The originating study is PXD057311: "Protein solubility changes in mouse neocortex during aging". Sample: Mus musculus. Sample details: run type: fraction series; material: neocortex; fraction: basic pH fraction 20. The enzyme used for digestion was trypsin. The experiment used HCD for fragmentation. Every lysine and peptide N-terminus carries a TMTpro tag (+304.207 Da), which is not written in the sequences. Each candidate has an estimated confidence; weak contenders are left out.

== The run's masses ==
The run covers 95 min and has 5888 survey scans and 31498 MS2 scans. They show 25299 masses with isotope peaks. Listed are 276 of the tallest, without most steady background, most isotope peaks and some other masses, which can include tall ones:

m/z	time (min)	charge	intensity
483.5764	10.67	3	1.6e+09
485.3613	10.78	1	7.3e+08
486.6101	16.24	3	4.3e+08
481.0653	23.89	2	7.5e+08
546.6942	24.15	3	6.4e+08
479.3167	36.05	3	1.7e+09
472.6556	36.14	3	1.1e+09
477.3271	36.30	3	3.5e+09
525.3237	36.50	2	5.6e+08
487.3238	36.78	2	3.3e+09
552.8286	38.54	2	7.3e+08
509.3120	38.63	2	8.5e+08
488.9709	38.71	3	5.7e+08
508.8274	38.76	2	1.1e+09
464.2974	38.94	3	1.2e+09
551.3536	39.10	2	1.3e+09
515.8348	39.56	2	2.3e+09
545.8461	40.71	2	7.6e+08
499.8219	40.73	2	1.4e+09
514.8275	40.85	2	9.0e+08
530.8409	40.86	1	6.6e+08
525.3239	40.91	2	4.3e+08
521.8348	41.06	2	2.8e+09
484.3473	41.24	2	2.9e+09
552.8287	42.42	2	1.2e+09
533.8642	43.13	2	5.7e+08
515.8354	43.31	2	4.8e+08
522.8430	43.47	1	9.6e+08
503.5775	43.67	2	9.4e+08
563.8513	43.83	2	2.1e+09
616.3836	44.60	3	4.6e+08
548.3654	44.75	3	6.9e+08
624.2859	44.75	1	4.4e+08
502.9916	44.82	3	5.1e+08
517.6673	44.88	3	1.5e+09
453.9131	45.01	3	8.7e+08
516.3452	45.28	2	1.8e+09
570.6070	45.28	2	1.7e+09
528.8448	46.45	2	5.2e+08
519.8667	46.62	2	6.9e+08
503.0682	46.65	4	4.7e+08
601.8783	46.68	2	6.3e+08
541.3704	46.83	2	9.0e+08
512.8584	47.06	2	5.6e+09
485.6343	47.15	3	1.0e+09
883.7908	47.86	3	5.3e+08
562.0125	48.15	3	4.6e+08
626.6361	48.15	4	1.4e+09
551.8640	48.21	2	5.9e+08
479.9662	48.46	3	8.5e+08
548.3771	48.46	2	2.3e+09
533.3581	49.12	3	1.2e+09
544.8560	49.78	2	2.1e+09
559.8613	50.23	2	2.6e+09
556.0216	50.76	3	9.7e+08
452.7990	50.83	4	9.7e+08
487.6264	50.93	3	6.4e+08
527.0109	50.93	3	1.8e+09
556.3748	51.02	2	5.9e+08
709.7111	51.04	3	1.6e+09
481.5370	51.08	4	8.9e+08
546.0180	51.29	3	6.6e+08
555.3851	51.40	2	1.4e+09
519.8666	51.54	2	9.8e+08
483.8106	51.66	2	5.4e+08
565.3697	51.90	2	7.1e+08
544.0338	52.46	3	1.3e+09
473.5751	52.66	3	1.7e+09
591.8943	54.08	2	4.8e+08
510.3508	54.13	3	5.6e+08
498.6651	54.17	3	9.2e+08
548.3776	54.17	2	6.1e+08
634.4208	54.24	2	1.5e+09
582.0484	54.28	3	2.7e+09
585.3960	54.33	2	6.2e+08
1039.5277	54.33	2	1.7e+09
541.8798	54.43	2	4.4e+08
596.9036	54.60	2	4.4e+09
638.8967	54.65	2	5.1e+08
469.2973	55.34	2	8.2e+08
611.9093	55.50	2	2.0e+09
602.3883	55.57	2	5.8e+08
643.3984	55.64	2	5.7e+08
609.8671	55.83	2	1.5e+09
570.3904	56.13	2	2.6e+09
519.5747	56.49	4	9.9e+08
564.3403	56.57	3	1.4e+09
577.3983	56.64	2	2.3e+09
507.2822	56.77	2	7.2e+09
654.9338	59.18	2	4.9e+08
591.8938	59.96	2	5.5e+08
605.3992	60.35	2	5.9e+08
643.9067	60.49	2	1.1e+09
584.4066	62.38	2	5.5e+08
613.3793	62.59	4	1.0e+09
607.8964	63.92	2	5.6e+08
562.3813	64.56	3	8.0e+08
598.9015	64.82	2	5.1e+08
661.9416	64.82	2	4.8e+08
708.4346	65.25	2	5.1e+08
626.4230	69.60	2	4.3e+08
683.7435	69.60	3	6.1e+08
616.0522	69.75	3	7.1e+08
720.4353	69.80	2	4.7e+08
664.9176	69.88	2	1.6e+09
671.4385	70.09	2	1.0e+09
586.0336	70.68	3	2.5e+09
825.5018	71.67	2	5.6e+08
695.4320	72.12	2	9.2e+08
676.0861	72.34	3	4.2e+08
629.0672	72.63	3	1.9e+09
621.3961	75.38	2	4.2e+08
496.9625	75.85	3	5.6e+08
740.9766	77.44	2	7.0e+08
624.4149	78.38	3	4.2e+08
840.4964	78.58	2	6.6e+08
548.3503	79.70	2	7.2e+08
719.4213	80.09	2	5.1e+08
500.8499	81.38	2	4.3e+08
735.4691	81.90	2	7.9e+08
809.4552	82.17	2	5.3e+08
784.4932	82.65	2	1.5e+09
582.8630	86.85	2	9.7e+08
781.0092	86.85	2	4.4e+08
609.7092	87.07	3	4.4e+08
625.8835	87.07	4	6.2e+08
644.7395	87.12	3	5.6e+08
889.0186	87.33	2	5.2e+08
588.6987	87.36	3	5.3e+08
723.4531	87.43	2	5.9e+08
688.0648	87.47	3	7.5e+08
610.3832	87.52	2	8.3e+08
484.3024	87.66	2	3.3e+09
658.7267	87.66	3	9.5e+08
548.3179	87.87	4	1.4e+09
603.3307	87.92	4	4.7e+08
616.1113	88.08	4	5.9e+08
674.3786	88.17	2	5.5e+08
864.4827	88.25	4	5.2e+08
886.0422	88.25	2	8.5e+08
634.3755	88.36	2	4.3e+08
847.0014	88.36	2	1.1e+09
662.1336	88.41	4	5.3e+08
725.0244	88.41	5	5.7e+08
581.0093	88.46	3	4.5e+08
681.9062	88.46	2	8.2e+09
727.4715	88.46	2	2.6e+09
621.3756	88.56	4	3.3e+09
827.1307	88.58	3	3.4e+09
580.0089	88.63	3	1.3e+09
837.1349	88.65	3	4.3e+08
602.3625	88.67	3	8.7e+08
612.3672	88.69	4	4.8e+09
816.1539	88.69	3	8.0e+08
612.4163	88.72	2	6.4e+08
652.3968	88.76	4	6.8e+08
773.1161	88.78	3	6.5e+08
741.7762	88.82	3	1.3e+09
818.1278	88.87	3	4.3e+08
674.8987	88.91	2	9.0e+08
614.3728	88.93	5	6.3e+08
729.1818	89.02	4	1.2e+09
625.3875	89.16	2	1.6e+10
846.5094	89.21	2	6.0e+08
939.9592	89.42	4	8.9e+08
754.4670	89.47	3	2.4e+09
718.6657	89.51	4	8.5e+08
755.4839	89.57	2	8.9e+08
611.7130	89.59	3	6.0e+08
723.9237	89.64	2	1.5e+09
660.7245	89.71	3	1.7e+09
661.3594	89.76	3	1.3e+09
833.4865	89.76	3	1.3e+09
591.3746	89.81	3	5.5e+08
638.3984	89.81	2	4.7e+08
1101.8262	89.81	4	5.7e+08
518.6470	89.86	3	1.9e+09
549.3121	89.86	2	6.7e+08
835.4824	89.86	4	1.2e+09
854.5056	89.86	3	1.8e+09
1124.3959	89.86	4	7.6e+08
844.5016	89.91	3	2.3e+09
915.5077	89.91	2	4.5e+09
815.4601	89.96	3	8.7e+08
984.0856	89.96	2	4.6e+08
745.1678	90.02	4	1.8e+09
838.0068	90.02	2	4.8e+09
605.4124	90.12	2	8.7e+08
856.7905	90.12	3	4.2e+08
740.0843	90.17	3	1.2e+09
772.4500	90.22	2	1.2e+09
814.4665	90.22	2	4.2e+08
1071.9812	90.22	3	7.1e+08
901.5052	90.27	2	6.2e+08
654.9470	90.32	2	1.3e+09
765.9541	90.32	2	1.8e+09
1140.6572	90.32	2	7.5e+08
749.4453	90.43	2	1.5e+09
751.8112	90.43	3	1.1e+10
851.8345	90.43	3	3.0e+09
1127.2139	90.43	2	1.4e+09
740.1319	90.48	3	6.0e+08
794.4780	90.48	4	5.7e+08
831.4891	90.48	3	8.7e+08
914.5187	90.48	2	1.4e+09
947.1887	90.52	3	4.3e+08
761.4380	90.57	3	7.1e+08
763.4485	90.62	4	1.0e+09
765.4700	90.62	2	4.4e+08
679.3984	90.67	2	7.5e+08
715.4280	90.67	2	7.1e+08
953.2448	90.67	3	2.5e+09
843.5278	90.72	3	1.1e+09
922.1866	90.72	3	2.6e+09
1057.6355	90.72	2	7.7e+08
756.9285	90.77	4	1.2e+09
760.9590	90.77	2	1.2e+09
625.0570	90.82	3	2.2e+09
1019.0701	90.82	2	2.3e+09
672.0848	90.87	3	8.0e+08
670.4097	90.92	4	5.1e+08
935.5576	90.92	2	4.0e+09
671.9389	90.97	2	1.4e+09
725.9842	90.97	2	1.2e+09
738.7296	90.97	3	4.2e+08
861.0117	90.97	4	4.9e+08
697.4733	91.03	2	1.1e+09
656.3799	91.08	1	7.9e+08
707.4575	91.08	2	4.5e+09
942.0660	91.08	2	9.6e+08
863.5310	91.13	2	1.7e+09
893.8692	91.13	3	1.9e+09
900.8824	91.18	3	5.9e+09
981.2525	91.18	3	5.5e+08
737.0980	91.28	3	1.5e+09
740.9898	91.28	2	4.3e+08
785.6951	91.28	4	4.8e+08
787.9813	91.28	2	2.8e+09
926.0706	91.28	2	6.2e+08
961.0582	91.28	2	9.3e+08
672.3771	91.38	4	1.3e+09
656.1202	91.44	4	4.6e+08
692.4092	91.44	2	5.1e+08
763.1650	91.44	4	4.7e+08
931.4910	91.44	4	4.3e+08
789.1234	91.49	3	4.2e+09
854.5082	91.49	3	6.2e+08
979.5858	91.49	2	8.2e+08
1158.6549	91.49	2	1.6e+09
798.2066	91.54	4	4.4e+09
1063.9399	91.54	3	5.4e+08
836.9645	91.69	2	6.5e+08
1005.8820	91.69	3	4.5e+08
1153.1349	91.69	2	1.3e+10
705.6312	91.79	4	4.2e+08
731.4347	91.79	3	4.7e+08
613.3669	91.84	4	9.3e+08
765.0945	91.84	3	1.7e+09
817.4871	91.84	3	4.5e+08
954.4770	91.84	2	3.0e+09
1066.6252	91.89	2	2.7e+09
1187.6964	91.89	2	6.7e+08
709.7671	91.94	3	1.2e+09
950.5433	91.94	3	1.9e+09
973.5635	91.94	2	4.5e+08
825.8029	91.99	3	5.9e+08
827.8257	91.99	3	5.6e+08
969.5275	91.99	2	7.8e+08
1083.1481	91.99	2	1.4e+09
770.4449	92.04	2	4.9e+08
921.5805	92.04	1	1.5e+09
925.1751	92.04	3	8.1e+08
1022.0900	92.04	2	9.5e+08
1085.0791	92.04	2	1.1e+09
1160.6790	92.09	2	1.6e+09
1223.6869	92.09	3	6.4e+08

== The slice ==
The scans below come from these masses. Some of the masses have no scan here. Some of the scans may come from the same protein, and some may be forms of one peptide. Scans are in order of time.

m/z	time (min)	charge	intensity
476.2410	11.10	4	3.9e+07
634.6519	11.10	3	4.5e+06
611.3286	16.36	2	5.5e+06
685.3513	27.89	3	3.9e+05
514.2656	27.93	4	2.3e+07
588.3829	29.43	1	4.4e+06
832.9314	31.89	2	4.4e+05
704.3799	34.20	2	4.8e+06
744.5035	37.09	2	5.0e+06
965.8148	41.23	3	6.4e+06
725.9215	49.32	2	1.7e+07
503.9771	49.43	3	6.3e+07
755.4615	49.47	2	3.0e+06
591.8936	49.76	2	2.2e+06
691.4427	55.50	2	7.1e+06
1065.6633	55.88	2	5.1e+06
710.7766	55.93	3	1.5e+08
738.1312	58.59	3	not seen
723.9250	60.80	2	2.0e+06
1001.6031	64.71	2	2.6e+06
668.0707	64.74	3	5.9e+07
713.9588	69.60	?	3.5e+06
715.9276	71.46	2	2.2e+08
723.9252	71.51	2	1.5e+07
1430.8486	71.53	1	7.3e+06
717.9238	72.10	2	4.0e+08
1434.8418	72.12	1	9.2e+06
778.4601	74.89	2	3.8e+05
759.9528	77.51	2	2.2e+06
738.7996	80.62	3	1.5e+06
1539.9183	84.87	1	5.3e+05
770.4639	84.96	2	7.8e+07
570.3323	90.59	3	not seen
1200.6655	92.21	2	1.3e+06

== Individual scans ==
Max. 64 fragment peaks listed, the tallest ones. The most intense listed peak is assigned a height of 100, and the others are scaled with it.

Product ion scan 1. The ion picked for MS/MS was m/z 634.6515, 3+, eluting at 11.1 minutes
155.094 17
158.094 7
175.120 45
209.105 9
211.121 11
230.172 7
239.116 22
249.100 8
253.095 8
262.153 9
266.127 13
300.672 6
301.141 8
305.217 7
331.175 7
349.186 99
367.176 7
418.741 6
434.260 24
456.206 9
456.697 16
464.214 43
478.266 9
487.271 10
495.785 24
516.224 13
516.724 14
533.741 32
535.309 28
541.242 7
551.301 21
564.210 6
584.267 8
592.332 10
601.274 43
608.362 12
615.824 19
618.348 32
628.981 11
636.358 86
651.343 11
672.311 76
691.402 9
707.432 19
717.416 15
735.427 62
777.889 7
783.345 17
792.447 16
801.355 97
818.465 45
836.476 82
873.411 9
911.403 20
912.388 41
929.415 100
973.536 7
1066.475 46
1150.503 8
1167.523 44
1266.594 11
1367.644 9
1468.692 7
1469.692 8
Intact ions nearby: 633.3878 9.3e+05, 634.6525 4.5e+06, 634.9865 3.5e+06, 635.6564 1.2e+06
Matched peaks: 175.120 y1 +R, 262.153 y2 +S, 349.186 y3 +S, 464.214 y4 +D, 601.274 y5 +H, 301.141 y5++, 672.311 y6 +A, 801.355 y7 +E, 929.415 y8 +Q, 1066.475 y9 +H, 533.741 y9++, 1167.523 y10 +T, 584.267 y10++, 1266.594 y11 +V, 1367.644 y12 +T, 1468.692 y13 +T, 434.260 b1 +E, 535.309 b2 +T, 636.358 b3 +T, 735.427 b4 +V, 836.476 b5 +T, 973.536 b6 +H, 487.271 b6++, 551.301 b7++ +Q, 615.824 b8++ +E, 651.343 b9++ +A, 158.094 y1-NH3, 331.175 y3-H2O, 783.345 y7-H2O, 911.403 y8-H2O, 912.388 y8-NH3, 456.206 y8-H2O++, 456.697 y8-NH3++, 1150.503 y10-NH3, 618.348 b3-H2O, 717.416 b4-H2O, 818.465 b5-H2O, 478.266 b6-H2O++, 608.362 a3, 707.432 a4, 628.981 precursor-NH3+++, 209.105 int AH, 211.121 int TH-CO, 239.116 int TH, 253.095 int HD, 266.127 int HQ, 367.176 int THQ, 305.217 intact tag, 1469.692 y13 isotope
Best match: ETTVTHQEAHDSSR 0.99
Source protein: HCLS1-associated protein X-1 (Hax1, O35387)

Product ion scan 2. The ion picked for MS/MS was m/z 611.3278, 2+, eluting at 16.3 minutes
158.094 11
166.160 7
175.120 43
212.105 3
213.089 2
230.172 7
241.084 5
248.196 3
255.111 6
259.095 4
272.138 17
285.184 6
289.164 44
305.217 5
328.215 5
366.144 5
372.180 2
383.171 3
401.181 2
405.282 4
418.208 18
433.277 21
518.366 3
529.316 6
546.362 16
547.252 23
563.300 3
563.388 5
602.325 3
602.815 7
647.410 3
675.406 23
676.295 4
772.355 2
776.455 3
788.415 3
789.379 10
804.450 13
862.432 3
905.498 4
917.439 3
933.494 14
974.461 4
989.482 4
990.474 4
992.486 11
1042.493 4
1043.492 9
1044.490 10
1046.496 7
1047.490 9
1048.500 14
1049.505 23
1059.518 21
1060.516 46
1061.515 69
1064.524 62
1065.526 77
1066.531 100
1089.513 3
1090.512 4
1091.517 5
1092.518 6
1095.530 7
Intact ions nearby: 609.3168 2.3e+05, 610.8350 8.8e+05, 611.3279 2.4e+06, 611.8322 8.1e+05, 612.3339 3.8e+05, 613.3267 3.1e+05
Matched peaks: 175.120 y1 +R, 289.164 y2 +N, 418.208 y3 +E, 547.252 y4 +E, 676.295 y5 +E, 789.379 y6 +L, 433.277 b1 +Q, 546.362 b2 +L, 675.406 b3 +E, 804.450 b4 +E, 933.494 b5 +E, 158.094 y1-NH3, 272.138 y2-NH3, 401.181 y3-NH3, 772.355 y6-NH3, 405.282 a1, 518.366 a2, 647.410 a3, 776.455 a4, 905.498 a5, 602.325 precursor-H2O++, 602.815 precursor-NH3++, 372.180 int LEE, 305.217 intact tag
Best match: QLEEENR 0.65; else QIEEENR 0.35
Mass alone cannot separate the I and L versions.
Source protein: Coiled-coil domain-containing protein 85A (Ccdc85a, Q5SP85) (or a close relative)

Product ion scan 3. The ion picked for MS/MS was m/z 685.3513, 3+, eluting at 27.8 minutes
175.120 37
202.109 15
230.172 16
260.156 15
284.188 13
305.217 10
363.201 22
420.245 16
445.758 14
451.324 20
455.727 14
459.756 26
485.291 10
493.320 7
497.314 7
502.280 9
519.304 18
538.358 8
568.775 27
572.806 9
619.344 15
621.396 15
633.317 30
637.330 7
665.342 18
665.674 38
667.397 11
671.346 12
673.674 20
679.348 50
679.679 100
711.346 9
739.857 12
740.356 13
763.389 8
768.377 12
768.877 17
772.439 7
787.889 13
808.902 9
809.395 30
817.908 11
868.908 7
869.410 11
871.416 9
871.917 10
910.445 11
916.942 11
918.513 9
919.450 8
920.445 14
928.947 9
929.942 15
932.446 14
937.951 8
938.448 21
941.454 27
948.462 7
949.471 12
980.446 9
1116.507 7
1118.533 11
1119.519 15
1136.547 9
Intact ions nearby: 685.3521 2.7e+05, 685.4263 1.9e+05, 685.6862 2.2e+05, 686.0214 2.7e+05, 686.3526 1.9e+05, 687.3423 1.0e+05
Matched peaks: 175.120 y1 +R, 363.201 y3 +TS, 519.304 y4 +R, 260.156 y4++, 910.445 y7 +EFD, 455.727 y7++, 1136.547 y9 +PE, 568.775 y9++, 711.346 y12++ +GVE, 817.908 y14++ +GR, 420.245 b1 +D, 918.513 b6, 459.756 b6++, 572.806 b8++ +PE, 637.330 b9++ +E, 768.377 b11++ +FD, 502.280 y4-NH3, 763.389 y6-H2O, 1118.533 y9-H2O, 1119.519 y9-NH3, 808.902 y14-H2O++, 809.395 y14-NH3++, 772.439 b5-NH3, 679.348 precursor-H2O+++, 679.679 precursor-NH3+++, 305.217 intact tag, 768.877 b11++ isotope
Best match: DGRGVEPEEFDRTSR 0.99
Source protein: PHD finger protein 24 (Phf24, Q80TL4)

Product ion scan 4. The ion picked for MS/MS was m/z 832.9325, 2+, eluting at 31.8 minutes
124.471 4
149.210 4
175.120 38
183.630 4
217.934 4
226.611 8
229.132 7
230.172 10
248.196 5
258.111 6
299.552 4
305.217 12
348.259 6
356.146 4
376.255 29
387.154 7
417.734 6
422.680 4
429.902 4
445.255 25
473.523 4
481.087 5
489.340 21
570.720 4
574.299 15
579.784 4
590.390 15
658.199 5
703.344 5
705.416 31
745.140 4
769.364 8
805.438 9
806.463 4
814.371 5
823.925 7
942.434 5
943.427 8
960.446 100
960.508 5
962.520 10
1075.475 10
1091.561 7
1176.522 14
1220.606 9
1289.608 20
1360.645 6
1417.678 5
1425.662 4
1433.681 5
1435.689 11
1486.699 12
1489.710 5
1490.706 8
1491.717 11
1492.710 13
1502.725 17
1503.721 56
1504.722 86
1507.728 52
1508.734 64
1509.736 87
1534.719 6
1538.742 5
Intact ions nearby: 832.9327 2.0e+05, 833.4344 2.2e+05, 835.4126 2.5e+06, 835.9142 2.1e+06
Matched peaks: 175.120 y1 +R, 445.255 y4 +QAA, 574.299 y5 +E, 703.344 y6 +E, 960.446 y8 +EQ, 1075.475 y9 +D, 1176.522 y10 +T, 1289.608 y11 +L, 376.255 b1 +A, 489.340 b2 +L, 590.390 b3 +T, 705.416 b4 +D, 962.520 b6 +EQ, 1091.561 b7 +E, 1220.606 b8 +E, 229.132 y2-NH3, 814.371 y7-NH3, 942.434 y8-H2O, 943.427 y8-NH3, 348.259 a1, 823.925 precursor-H2O++, 258.111 int EQ, 387.154 int EQE, 305.217 intact tag
Best match: ALTDEQEEQAAR 0.99
Source protein: PHD finger protein 24 (Phf24, Q80TL4)

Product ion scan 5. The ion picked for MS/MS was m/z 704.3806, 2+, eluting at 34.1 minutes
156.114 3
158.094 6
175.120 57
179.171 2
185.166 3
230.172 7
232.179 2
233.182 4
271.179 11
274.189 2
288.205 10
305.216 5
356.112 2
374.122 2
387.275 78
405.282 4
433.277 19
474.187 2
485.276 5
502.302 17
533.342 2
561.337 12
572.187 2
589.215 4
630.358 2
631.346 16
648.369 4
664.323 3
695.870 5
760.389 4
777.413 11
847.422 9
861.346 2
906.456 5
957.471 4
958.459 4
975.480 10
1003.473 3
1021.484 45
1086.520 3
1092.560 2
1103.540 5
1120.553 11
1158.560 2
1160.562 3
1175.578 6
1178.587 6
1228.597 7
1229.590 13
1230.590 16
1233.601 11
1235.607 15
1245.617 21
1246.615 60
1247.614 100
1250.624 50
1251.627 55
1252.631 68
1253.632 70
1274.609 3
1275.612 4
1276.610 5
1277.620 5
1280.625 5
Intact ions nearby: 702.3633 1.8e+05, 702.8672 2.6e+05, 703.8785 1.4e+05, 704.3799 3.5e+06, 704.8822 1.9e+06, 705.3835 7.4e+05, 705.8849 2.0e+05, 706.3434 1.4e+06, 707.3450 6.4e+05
Matched peaks: 175.120 y1 +R, 288.205 y2 +L, 387.275 y3 +V, 502.302 y4 +D, 631.346 y5 +E, 760.389 y6 +E, 847.422 y7 +S, 975.480 y8 +Q, 433.277 b1 +Q, 561.337 b2 +Q, 648.369 b3 +S, 777.413 b4 +E, 906.456 b5 +E, 1021.484 b6 +D, 1120.553 b7 +V, 158.094 y1-NH3, 271.179 y2-NH3, 485.276 y4-NH3, 957.471 y8-H2O, 958.459 y8-NH3, 630.358 b3-H2O, 1003.473 b6-H2O, 405.282 a1, 533.342 a2, 1092.560 a7, 695.870 precursor-NH3++, 356.112 int EED-H2O, 374.122 int EED, 474.187 int QSEE, 305.216 intact tag
Best match: QQSEEDVLR 0.99
Source protein: CUGBP, Elav-like family member 5 (Celf5, A0A5F8MPH2)

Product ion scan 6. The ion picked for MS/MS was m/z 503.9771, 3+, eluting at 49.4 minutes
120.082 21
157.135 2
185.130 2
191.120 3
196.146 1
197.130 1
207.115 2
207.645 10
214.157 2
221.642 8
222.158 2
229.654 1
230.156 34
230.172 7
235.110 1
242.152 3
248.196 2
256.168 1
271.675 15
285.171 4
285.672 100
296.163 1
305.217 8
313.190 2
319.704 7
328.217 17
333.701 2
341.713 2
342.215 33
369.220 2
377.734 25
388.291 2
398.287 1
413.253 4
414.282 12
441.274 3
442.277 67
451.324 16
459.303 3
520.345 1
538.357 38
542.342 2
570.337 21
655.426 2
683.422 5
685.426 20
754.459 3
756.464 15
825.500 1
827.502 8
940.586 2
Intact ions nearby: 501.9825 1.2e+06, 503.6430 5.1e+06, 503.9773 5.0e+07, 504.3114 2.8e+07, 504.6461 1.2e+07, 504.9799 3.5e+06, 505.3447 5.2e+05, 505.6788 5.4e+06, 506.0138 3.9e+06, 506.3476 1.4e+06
Matched peaks: 451.324 y1 +K, 538.357 y2 +S, 685.426 y3 +F, 756.464 y4 +A, 827.502 y5 +A, 940.586 y6 +L, 442.277 b1 +H, 221.642 b1++, 570.337 b2 +Q, 285.672 b2++, 683.422 b3 +L, 342.215 b3++, 754.459 b4 +A, 377.734 b4++, 825.500 b5 +A, 413.253 b5++, 520.345 y2-H2O, 333.701 b3-NH3++, 369.220 b4-NH3++, 414.282 a1, 542.342 a2, 655.426 a3, 157.135 int LA-CO, 185.130 int LA, 207.115 int FS-CO, 214.157 int QL-CO, 235.110 int FS, 242.152 int QL, 256.168 int LAA, 313.190 int QLA, 120.082 imm(F), 305.217 intact tag
Best match: HQLAAFSK 0.99
Source protein: Talin-2 (Tln2, Q71LX4)

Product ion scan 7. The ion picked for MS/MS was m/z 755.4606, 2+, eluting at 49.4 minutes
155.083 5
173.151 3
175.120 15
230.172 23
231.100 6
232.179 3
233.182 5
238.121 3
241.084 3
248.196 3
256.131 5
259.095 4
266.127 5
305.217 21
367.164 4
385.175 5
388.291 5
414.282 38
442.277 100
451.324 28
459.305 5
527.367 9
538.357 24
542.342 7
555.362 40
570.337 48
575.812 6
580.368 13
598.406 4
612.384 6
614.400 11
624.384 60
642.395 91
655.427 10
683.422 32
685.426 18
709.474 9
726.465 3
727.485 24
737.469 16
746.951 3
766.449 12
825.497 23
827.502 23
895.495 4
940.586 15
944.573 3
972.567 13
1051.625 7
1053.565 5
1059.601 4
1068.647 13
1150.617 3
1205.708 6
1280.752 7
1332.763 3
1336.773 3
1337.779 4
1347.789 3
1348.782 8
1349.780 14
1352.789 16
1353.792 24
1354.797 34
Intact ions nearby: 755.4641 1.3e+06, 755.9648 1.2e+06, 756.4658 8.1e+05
The same neutral mass as scan 6, at another charge and at about the same time. Recurring here: that scan's b2, b3, b5, y1, y2, y3, y5 and y6.
Matched peaks: 451.324 y1 +K, 538.357 y2 +S, 685.426 y3 +F, 827.502 y5 +AA, 940.586 y6 +L, 1068.647 y7 +Q, 442.277 b1 +H, 570.337 b2 +Q, 683.422 b3 +L, 825.497 b5 +AA, 972.567 b6 +F, 1059.601 b7 +S, 1051.625 y7-NH3, 414.282 a1, 542.342 a2, 655.427 a3, 944.573 a6, 746.951 precursor-NH3++, 305.217 intact tag
Best match: HQLAAFSK 0.98
Source protein: Talin-2 (Tln2, Q71LX4)

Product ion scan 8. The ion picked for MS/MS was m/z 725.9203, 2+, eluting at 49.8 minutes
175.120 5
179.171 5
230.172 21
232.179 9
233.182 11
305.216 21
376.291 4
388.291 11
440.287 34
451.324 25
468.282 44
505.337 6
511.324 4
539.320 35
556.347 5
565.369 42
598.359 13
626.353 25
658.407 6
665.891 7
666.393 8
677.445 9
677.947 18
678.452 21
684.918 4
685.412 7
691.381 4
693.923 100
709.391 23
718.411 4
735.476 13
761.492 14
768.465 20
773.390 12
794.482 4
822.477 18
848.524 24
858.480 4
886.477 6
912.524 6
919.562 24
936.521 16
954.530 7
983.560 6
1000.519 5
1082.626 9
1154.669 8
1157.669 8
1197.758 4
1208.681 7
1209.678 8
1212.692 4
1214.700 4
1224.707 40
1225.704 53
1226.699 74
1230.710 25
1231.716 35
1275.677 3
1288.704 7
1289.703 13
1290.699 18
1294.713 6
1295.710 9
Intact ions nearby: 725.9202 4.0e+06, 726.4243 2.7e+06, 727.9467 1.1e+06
Matched peaks: 451.324 y1 +K, 565.369 y2 +N, 678.452 y3 +I, 912.524 y5 +SM(ox), 983.560 y6 +A, 468.282 b1 +Y, 539.320 b2 +A, 626.353 b3 +S, 773.390 b4 +M(ox), 886.477 b5 +I, 1000.519 b6 +N, 761.492 y4-CH4SO, 848.524 y5-CH4SO, 919.562 y6-CH4SO, 709.391 b4-CH4SO, 822.477 b5-CH4SO, 936.521 b6-CH4SO, 440.287 a1, 511.324 a2, 598.359 a3, 858.480 a5, 693.923 precursor-CH4SO++, 305.216 intact tag
Best match: YASM(ox)INK 0.99
Source protein: NADH dehydrogenase [ubiquinone] 1 alpha subcomplex subunit 3 (Ndufa3, Q9CQ91)

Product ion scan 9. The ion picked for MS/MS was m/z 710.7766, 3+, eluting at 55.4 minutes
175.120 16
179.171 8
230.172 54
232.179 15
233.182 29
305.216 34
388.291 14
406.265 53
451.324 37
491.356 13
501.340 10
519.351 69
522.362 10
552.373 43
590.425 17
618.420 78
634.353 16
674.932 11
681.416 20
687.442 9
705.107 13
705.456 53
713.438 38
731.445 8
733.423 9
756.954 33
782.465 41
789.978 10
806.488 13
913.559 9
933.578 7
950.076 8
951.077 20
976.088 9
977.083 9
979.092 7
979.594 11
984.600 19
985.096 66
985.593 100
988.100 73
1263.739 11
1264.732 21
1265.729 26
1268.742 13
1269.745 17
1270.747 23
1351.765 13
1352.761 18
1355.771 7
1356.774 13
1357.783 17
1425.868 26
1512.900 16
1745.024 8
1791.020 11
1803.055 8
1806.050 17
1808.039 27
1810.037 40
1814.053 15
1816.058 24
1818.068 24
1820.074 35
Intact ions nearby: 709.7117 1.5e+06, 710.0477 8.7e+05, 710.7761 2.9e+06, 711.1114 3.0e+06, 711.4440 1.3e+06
Matched peaks: 451.324 y1 +K, 552.373 y2 +T, 681.416 y3 +E, 782.465 y4 +T, 1425.868 y7 +PNK, 713.438 y7++, 1512.900 y8 +S, 756.954 y8++, 806.488 y9++ +V, 406.265 b1 +T, 519.351 b2 +L, 618.420 b3 +V, 705.456 b4 +S, 674.932 b7++ +PNK, 789.978 b9++ +TE, 501.340 b2-H2O, 687.442 b4-H2O, 491.356 a2, 590.425 a3, 705.107 precursor-NH3+++, 731.445 int SPNK, 305.216 intact tag
Best match: TLVSPNKTETK 0.99
Source protein: Breast carcinoma-amplified sequence 1 homolog (Bcas1, Q80YN3)

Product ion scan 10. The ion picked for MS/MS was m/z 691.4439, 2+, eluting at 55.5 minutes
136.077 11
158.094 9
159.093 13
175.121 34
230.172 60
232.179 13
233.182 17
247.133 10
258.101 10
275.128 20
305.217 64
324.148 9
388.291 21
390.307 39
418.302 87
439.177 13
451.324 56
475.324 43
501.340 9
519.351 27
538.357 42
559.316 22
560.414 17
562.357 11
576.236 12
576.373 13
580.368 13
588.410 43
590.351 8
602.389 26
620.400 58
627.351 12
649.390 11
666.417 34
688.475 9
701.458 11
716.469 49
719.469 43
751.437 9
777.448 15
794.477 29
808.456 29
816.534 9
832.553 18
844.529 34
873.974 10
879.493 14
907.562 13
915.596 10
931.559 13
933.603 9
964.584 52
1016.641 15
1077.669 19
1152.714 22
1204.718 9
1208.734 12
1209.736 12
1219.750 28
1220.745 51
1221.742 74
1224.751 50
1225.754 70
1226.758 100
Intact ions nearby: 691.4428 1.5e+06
Matched peaks: 451.324 y1 +K, 538.357 y2 +S, 666.417 y3 +Q, 794.477 y4 +Q, 907.562 y5 +L, 964.584 y6 +G, 418.302 b1 +L, 475.324 b2 +G, 588.410 b3 +L, 716.469 b4 +Q, 844.529 b5 +Q, 931.559 b6 +S, 649.390 y3-NH3, 777.448 y4-NH3, 390.307 a1, 560.414 a3, 688.475 a4, 816.534 a5, 305.217 intact tag
Best match: LGLQQSK 0.99
Source protein: Pseudouridylate synthase RPUSD4, mitochondrial (Rpusd4, Q9CWX4)

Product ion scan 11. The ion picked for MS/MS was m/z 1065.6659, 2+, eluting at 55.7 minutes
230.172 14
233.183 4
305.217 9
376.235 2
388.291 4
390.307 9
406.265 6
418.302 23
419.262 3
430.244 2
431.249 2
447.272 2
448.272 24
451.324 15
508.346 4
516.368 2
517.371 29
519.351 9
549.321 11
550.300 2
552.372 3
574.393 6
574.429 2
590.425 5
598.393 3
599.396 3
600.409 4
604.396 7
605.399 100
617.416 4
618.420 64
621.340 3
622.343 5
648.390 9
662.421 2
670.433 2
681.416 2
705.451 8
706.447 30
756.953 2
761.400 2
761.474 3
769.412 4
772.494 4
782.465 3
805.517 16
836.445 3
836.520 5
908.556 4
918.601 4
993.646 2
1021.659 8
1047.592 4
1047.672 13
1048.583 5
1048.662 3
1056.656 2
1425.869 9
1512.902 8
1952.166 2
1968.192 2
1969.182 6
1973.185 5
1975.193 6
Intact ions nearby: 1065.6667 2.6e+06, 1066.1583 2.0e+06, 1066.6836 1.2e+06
The same neutral mass as scan 9, in a different charge state and at about the same time. The peaks in common include that scan's b4, y1, y2, y3, y4, y7, y8 and y8++.
Matched peaks: 451.324 y1 +K, 552.372 y2 +T, 681.416 y3 +E, 782.465 y4 +T, 1425.869 y7 +PNK, 1512.902 y8 +S, 756.953 y8++, 406.265 b1 +T, 519.351 b2 +L, 618.420 b3 +V, 705.451 b4 +S, 600.409 b3-H2O, 590.425 a3, 1056.656 precursor-H2O++, 305.217 intact tag
Best match: TLVSPNKTETK 0.99
Source protein: Breast carcinoma-amplified sequence 1 homolog (Bcas1, Q80YN3)

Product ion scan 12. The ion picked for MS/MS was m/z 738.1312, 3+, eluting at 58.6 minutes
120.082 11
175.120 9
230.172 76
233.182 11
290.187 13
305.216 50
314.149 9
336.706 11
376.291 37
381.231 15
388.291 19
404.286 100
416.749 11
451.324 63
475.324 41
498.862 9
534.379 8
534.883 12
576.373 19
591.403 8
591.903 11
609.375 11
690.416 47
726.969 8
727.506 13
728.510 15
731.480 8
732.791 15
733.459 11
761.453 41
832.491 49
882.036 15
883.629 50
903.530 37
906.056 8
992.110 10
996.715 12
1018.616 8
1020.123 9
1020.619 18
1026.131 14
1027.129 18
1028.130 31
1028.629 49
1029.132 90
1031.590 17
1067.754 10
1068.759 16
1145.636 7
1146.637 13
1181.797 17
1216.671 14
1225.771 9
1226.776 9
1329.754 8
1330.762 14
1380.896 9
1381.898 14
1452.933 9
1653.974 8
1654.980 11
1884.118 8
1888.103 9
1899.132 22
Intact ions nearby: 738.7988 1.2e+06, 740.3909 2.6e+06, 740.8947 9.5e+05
Matched peaks: 451.324 y1 +K, 883.629 y2 +K, 996.715 y3 +I, 498.862 y3++, 1067.754 y4 +A, 534.379 y4++, 1181.797 y5 +N, 591.403 y5++, 1380.896 y7 +AQ, 404.286 b1 +V, 475.324 b2 +A, 576.373 b3 +T, 690.416 b4 +N, 761.453 b5 +A, 832.491 b6 +A, 903.530 b7 +A, 1031.590 b8 +Q, 1145.636 b9 +N, 1216.671 b10 +A, 1329.754 b11 +I, 376.291 a1, 733.459 a5, 314.149 int AQN, 731.480 int NAIK, 305.216 intact tag, 591.903 y5++ isotope, 1381.898 y7 isotope
Best match: VATNAAAQNAIKK 0.99
Source protein: Talin-2 (Tln2, Q71LX4)

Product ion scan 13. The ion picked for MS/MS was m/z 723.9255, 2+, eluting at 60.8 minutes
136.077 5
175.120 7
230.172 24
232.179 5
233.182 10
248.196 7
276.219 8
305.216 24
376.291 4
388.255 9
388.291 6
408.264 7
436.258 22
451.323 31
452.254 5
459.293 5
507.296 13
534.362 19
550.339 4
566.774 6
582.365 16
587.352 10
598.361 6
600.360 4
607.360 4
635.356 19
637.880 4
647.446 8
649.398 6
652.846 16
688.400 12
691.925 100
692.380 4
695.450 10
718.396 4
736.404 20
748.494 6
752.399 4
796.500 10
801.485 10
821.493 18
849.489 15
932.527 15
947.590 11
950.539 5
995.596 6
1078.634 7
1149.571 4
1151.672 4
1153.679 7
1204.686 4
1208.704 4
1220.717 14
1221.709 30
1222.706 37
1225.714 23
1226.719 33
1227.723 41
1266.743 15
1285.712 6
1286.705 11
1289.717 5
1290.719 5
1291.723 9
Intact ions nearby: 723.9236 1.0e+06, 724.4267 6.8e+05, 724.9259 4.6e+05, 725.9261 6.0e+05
Matched peaks: 451.323 y1 +K, 598.361 y2 +M(ox), 436.258 b1 +M, 507.296 b2 +A, 635.356 b3 +Q, 736.404 b4 +T, 849.489 b5 +I, 534.362 y2-CH4SO, 647.446 y3-CH4SO, 748.494 y4-CH4SO, 947.590 y6-CH4SO, 718.396 b4-H2O, 932.527 b6-CH4SO, 408.264 a1, 607.360 a3, 821.493 a5, 691.925 precursor-CH4SO++, 305.216 intact tag
Best match: MAQTIM(ox)K 0.98
Source protein: V-type proton ATPase subunit D (Atp6v1d, P57746)

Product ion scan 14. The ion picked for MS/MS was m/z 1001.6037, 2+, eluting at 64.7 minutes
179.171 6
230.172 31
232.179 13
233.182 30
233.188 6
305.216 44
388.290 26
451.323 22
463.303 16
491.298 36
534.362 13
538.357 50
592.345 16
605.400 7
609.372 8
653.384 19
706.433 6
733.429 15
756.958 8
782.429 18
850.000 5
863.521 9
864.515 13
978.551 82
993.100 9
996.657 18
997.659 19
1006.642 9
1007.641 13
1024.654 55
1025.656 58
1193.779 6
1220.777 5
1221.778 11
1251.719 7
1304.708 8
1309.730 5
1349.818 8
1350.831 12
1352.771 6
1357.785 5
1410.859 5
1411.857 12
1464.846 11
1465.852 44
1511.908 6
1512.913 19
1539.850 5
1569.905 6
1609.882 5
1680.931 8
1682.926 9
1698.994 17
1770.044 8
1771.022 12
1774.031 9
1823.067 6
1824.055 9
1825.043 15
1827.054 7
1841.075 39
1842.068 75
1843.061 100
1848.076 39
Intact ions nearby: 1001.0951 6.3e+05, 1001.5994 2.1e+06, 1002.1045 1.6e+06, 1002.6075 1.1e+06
Matched peaks: 451.323 y1 +K, 538.357 y2 +S, 653.384 y3 +D, 782.429 y4 +E, 978.551 y6 +PV, 1410.859 y7 +K, 1511.908 y8 +T, 491.298 b1 +W, 592.345 b2 +T, 1024.654 b3 +K, 1220.777 b5 +PV, 1349.818 b6 +E, 1464.846 b7 +D, 1006.642 b3-H2O, 463.303 a1, 996.657 a3, 305.216 intact tag, 997.659 a3 isotope, 1025.656 b3 isotope, 1350.831 b6 isotope
Best match: WTKPVEDSK 0.99
Source protein: NADH dehydrogenase (Ubiquinone) flavoprotein 3 (Ndufv3, Q91WP8)

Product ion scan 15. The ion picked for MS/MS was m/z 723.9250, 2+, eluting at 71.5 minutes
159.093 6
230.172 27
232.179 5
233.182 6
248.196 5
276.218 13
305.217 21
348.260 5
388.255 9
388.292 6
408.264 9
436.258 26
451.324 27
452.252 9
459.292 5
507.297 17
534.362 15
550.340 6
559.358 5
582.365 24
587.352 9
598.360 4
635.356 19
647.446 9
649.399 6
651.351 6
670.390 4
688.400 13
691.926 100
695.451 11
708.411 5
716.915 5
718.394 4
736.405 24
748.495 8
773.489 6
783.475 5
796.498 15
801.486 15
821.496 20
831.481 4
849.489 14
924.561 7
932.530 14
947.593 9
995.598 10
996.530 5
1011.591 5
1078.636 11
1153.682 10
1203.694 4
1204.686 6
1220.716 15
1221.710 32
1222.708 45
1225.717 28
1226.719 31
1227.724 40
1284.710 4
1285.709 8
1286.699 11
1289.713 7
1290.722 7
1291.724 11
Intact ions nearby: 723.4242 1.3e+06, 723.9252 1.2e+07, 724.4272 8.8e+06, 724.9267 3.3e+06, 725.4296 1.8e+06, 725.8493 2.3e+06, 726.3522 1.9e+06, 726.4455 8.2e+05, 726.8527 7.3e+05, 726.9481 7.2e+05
The same precursor as scan 13, but 11 min later. The peaks in common include that scan's b1, b2, b3, b4, b5, y1 and y2.
Matched peaks: 451.324 y1 +K, 598.360 y2 +M(ox), 1011.591 y6, 436.258 b1 +M, 507.297 b2 +A, 635.356 b3 +Q, 736.405 b4 +T, 849.489 b5 +I, 996.530 b6 +M(ox), 534.362 y2-CH4SO, 647.446 y3-CH4SO, 748.495 y4-CH4SO, 947.593 y6-CH4SO, 718.394 b4-H2O, 831.481 b5-H2O, 932.530 b6-CH4SO, 408.264 a1, 708.411 a4, 821.496 a5, 691.926 precursor-CH4SO++, 305.217 intact tag
Best match: MAQTIM(ox)K 0.99
Source protein: V-type proton ATPase subunit D (Atp6v1d, P57746)

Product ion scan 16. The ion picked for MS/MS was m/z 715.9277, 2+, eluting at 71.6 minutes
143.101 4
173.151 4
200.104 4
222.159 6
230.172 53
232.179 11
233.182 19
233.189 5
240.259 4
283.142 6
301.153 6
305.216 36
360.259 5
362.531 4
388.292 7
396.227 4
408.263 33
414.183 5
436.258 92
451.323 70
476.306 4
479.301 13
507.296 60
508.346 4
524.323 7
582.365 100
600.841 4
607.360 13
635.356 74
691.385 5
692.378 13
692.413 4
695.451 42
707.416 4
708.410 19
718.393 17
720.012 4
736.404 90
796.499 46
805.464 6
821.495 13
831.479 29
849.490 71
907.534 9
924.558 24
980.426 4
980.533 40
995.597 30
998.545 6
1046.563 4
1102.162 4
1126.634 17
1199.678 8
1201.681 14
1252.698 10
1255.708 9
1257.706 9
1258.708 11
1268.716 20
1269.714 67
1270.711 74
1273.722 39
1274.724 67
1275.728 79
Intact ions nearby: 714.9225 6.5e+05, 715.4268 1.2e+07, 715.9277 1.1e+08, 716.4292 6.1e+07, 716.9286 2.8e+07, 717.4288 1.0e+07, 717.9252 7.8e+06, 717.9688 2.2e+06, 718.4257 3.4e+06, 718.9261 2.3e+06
Against scan 15, the neutral mass is about 15.99 Da lighter. Shared peaks include that scan's b1, b2, b3, b4, b5 and y1. Moved by the same mass: that scan's b6 to 980.533, y2 to 582.365, y6 to 995.597.
Matched peaks: 451.323 y1 +K, 582.365 y2 +M, 695.451 y3 +I, 796.499 y4 +T, 924.558 y5 +Q, 995.597 y6 +A, 436.258 b1 +M, 507.296 b2 +A, 635.356 b3 +Q, 736.404 b4 +T, 849.490 b5 +I, 980.533 b6 +M, 907.534 y5-NH3, 718.393 b4-H2O, 831.479 b5-H2O, 408.263 a1, 479.301 a2, 607.360 a3, 708.410 a4, 821.495 a5, 707.416 precursor-NH3++, 200.104 int AQ, 283.142 int AQT-H2O, 301.153 int AQT, 305.216 intact tag
Best match: MAQTIMK 0.99
Source protein: V-type proton ATPase subunit D (Atp6v1d, P57746)

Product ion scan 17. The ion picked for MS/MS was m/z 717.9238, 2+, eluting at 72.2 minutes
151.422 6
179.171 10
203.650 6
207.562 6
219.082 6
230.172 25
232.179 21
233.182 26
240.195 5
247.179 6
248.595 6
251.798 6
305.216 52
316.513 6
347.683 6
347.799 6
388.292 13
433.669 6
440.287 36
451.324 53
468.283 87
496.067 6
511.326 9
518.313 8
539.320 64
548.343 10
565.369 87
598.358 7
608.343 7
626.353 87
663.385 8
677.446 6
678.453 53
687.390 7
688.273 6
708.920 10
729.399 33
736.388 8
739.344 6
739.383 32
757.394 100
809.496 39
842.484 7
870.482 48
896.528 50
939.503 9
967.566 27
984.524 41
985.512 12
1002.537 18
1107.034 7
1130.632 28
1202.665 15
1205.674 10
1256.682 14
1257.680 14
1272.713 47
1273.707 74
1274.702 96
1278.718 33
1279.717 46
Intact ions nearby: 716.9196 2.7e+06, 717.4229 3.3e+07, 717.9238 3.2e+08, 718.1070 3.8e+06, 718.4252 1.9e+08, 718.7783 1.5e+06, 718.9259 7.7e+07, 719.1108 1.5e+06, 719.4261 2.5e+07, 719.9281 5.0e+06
Relative to scan 8, the neutral mass is about 15.99 Da lighter. Shared peaks include that scan's b1, b2, b3, y1, y2 and y3. Shifted by that mass: that scan's b4 to 757.394, b5 to 870.482, b6 to 984.524, y5 to 896.528, y6 to 967.566.
Matched peaks: 451.324 y1 +K, 565.369 y2 +N, 678.453 y3 +I, 809.496 y4 +M, 896.528 y5 +S, 967.566 y6 +A, 468.283 b1 +Y, 539.320 b2 +A, 626.353 b3 +S, 757.394 b4 +M, 870.482 b5 +I, 984.524 b6 +N, 548.343 y2-NH3, 608.343 b3-H2O, 739.383 b4-H2O, 440.287 a1, 511.326 a2, 598.358 a3, 729.399 a4, 842.484 a5, 708.920 precursor-H2O++, 219.082 int SM, 305.216 intact tag
Best match: YASMINK 0.99
Source protein: NADH dehydrogenase [ubiquinone] 1 alpha subcomplex subunit 3 (Ndufa3, Q9CQ91)

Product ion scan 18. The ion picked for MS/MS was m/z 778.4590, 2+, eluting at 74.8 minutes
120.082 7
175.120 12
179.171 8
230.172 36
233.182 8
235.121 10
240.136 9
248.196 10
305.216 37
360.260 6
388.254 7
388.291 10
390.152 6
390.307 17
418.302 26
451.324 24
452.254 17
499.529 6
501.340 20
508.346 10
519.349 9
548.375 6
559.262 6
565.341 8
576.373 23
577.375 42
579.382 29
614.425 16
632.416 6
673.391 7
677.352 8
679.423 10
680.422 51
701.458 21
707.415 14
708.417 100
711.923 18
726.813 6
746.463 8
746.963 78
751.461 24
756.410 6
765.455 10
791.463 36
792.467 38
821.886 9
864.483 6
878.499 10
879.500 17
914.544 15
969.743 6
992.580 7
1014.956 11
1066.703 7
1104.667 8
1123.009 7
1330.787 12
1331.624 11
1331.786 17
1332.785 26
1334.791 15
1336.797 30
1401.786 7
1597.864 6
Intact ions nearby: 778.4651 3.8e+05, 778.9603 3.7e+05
Matched peaks: 451.324 y1 +K, 579.382 y2 +Q, 791.463 y4 +PD, 878.499 y5 +S, 1104.667 y7 +LL, 452.254 b1 +M(ox), 565.341 b2 +L, 765.455 b4 +LS, 501.340 b2-CH4SO, 614.425 b3-CH4SO, 701.458 b4-CH4SO, 746.463 precursor-CH4SO++, 305.216 intact tag
Best match: M(ox)LLSPDQK 0.90
Source protein: Hepatic and glial cell adhesion molecule (Hepacam, Q640R3)

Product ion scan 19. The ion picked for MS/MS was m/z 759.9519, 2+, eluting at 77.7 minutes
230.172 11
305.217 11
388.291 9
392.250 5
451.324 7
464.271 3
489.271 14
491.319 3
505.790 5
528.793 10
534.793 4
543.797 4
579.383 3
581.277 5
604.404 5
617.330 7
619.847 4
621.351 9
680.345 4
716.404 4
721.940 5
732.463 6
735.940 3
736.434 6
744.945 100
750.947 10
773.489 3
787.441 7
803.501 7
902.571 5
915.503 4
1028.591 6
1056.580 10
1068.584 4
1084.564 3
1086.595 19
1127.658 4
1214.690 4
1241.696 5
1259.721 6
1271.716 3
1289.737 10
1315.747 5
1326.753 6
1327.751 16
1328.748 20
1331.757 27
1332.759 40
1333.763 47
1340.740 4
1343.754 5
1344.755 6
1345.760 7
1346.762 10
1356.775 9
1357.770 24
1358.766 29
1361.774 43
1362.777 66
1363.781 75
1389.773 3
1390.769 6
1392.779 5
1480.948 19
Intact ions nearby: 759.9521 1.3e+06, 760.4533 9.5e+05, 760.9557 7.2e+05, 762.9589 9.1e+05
Matched peaks: no assignments
Best match: unidentified

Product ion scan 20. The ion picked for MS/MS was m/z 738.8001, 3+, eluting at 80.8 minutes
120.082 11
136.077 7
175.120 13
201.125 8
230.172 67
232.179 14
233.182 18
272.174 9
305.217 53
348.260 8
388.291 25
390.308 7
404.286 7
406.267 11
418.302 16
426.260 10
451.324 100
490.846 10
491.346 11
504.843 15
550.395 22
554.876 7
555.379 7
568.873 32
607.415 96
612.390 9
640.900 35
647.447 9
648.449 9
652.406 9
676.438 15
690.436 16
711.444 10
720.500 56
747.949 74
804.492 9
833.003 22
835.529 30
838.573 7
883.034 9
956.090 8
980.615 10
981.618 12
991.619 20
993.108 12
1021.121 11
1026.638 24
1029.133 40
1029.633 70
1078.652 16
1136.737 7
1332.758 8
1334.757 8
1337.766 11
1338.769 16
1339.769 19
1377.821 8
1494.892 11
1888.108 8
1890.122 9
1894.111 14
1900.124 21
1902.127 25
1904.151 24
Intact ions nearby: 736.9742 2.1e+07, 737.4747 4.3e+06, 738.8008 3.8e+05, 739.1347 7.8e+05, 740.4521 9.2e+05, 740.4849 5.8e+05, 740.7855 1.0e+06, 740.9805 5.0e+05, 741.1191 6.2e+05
Matched peaks: 451.324 y1 +K, 550.395 y2 +V, 607.415 y3 +G, 720.500 y4 +I, 835.529 y5 +D, 991.619 y7 +GV, 1078.652 y8 +S, 406.267 b1 +T, 838.573 b2 +K, 504.843 b4++ +GL, 1136.737 b5 +Q, 568.873 b5++, 612.390 b6++ +S, 640.900 b7++ +G, 690.436 b8++ +V, 1494.892 b9 +D, 747.949 b9++, 804.492 b10++ +I, 833.003 b11++ +G, 305.217 intact tag
Best match: TKGLQSGVDIGVK 0.99
Source protein: Calponin-2 (Cnn2, Q08093)

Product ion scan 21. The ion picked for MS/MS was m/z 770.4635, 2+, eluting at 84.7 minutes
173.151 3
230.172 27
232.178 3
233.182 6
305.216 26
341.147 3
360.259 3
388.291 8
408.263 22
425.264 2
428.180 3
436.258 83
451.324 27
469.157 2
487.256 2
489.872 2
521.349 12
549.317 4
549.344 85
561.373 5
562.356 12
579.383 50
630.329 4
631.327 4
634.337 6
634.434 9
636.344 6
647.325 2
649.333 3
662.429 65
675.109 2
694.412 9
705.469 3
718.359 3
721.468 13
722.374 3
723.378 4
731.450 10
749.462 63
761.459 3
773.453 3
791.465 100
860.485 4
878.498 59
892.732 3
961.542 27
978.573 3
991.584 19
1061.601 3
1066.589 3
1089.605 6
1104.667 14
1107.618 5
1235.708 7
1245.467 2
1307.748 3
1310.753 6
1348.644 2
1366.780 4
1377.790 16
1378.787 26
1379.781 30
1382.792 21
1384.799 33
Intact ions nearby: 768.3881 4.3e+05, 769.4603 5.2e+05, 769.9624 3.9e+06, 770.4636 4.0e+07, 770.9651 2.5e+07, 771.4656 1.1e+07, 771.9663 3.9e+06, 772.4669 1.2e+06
Compared with scan 18, this peptide measures about 15.99 Da lighter. The peaks in common include that scan's y1, y2, y4, y5 and y7. Moved by the same mass: scan 18's b1 to 436.258, b2 to 549.344, b4 to 749.462.
Matched peaks: 451.324 y1 +K, 579.383 y2 +Q, 694.412 y3 +D, 791.465 y4 +P, 878.498 y5 +S, 991.584 y6 +L, 1104.667 y7 +L, 436.258 b1 +M, 549.344 b2 +L, 662.429 b3 +L, 749.462 b4 +S, 961.542 b6 +PD, 1089.605 b7 +Q, 561.373 y2-H2O, 562.356 y2-NH3, 773.453 y4-H2O, 860.485 y5-H2O, 731.450 b4-H2O, 408.263 a1, 521.349 a2, 634.434 a3, 721.468 a4, 1061.601 a7, 761.459 precursor-H2O++, 341.147 int PDQ, 428.180 int SPDQ, 305.216 intact tag
Best match: MLLSPDQK 0.99
Source protein: Hepatic and glial cell adhesion molecule (Hepacam, Q640R3)

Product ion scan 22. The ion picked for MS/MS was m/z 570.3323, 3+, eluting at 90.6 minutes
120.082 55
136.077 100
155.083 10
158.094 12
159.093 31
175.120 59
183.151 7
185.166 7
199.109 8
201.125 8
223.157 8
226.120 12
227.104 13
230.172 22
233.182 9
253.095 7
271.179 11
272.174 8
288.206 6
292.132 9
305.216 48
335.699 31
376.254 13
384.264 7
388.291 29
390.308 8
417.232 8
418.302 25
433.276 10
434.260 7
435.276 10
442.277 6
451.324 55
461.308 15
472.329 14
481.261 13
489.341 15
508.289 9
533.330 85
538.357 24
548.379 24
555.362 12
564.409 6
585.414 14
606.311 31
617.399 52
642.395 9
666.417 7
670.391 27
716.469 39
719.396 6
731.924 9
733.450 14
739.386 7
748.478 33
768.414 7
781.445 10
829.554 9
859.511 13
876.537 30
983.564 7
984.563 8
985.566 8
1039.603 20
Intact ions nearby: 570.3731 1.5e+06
Matched peaks: 175.120 y1 +R, 288.206 y2 +L, 472.329 y4 +AL, 585.414 y5 +L, 748.478 y6 +Y, 876.537 y7 +Q, 1039.603 y8 +Y, 418.302 b1 +L, 533.330 b2 +D, 670.391 b3 +H, 335.699 b3++, 417.232 b4++ +Y, 481.261 b5++ +Q, 158.094 y1-NH3, 271.179 y2-NH3, 384.264 y3-NH3, 859.511 y7-NH3, 390.308 a1, 642.395 a3, 253.095 int DH, 292.132 int YQ, 136.077 imm(Y), 305.216 intact tag
Best match: LDHYQYLALLR 0.99
Source protein: MKIAA4127 protein (Bltp3a, Q570Z6)

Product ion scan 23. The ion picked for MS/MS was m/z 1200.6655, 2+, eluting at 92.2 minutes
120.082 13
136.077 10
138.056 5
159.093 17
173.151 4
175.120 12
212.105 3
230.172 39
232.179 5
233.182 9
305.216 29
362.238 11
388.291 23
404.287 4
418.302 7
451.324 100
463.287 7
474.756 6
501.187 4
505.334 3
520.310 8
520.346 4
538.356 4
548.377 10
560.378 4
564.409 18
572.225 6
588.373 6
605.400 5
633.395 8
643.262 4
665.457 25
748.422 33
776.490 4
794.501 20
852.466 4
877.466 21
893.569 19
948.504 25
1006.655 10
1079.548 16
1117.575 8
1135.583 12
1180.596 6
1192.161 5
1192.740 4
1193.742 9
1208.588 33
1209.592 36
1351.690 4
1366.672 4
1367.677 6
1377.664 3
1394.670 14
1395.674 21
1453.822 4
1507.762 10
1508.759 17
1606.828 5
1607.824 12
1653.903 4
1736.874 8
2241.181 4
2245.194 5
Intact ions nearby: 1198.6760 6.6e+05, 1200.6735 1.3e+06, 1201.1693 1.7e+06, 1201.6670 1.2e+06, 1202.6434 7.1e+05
Matched peaks: 451.324 y1 +K, 564.409 y2 +L, 665.457 y3 +T, 794.501 y4 +E, 893.569 y5 +V, 1006.655 y6 +L, 1192.740 y7 +W, 362.238 b1 +G, 463.287 b2 +T, 520.310 b3 +G, 633.395 b4 +L, 748.422 b5 +D, 877.466 b6 +E, 948.504 b7 +A, 1079.548 b8 +M, 1208.588 b9 +E, 1394.670 b10 +W, 1507.762 b11 +L, 1606.828 b12 +V, 776.490 y4-H2O, 605.400 a4, 1180.596 a9, 1366.672 a10, 159.093 imm(W), 305.216 intact tag, 1209.592 b9 isotope, 1367.677 a10 isotope, 1395.674 b10 isotope, 1508.759 b11 isotope
Best match: GTGLDEAMEWLVETLK 0.99
Source protein: ADP-ribosylation factor-like protein 1 (Arl1, P61211)

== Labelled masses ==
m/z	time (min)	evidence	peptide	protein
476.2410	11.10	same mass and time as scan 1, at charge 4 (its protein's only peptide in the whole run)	ETTVTHQEAHDSSR	Hax1 (rests on one peptide)
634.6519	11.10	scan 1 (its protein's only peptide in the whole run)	ETTVTHQEAHDSSR	Hax1 (rests on one peptide)
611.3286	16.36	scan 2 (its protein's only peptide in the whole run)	QLEEENR (I or L uncertain)	Ccdc85a (or a close relative) (rests on one peptide)
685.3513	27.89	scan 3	DGRGVEPEEFDRTSR	Phf24
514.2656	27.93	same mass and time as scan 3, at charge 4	DGRGVEPEEFDRTSR	Phf24
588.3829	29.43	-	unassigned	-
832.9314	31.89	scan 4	ALTDEQEEQAAR	Phf24
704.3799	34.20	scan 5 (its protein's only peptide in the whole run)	QQSEEDVLR	Celf5 (rests on one peptide)
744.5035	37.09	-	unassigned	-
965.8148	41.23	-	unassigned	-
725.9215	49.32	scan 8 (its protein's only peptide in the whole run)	YASM(ox)INK	Ndufa3 (rests on one peptide)
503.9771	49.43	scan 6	HQLAAFSK	Tln2
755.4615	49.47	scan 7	HQLAAFSK	Tln2
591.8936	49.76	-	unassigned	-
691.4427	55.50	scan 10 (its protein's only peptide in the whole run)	LGLQQSK	Rpusd4 (rests on one peptide)
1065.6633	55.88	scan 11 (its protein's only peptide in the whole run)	TLVSPNKTETK	Bcas1 (rests on one peptide)
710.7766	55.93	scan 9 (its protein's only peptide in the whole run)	TLVSPNKTETK	Bcas1 (rests on one peptide)
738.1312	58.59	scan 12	VATNAAAQNAIKK	Tln2
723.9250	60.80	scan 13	MAQTIM(ox)K	Atp6v1d
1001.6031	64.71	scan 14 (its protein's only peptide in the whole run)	WTKPVEDSK	Ndufv3 (rests on one peptide)
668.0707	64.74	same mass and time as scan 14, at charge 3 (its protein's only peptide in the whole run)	WTKPVEDSK	Ndufv3 (rests on one peptide)
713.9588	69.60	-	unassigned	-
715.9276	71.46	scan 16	MAQTIMK	Atp6v1d
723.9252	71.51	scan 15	MAQTIM(ox)K	Atp6v1d
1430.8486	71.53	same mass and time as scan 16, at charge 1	MAQTIMK	Atp6v1d
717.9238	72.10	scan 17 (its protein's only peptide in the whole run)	YASMINK	Ndufa3 (rests on one peptide)
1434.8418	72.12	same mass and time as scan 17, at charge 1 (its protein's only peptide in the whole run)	YASMINK	Ndufa3 (rests on one peptide)
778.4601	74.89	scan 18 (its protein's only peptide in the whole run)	M(ox)LLSPDQK	Hepacam (rests on one peptide)
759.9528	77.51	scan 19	unassigned	-
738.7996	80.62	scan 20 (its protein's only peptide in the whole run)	TKGLQSGVDIGVK	Cnn2 (rests on one peptide)
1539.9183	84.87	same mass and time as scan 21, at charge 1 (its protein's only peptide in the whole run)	MLLSPDQK	Hepacam (rests on one peptide)
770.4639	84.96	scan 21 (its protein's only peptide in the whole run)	MLLSPDQK	Hepacam (rests on one peptide)
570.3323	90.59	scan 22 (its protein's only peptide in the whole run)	LDHYQYLALLR	Bltp3a (rests on one peptide)
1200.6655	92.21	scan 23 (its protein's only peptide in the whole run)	GTGLDEAMEWLVETLK	Arl1 (rests on one peptide)

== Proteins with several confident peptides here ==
- Scans 3 and 4: 2 peptides of PHD finger protein 24 (Phf24, Q80TL4). These scans cover residues 84-98 and 239-250 of its 400 residues.
- Scans 6, 7 and 12: 2 peptides of Talin-2 (Tln2, Q71LX4). These scans cover residues 903-915 and 2179-2186 of its 2375 residues.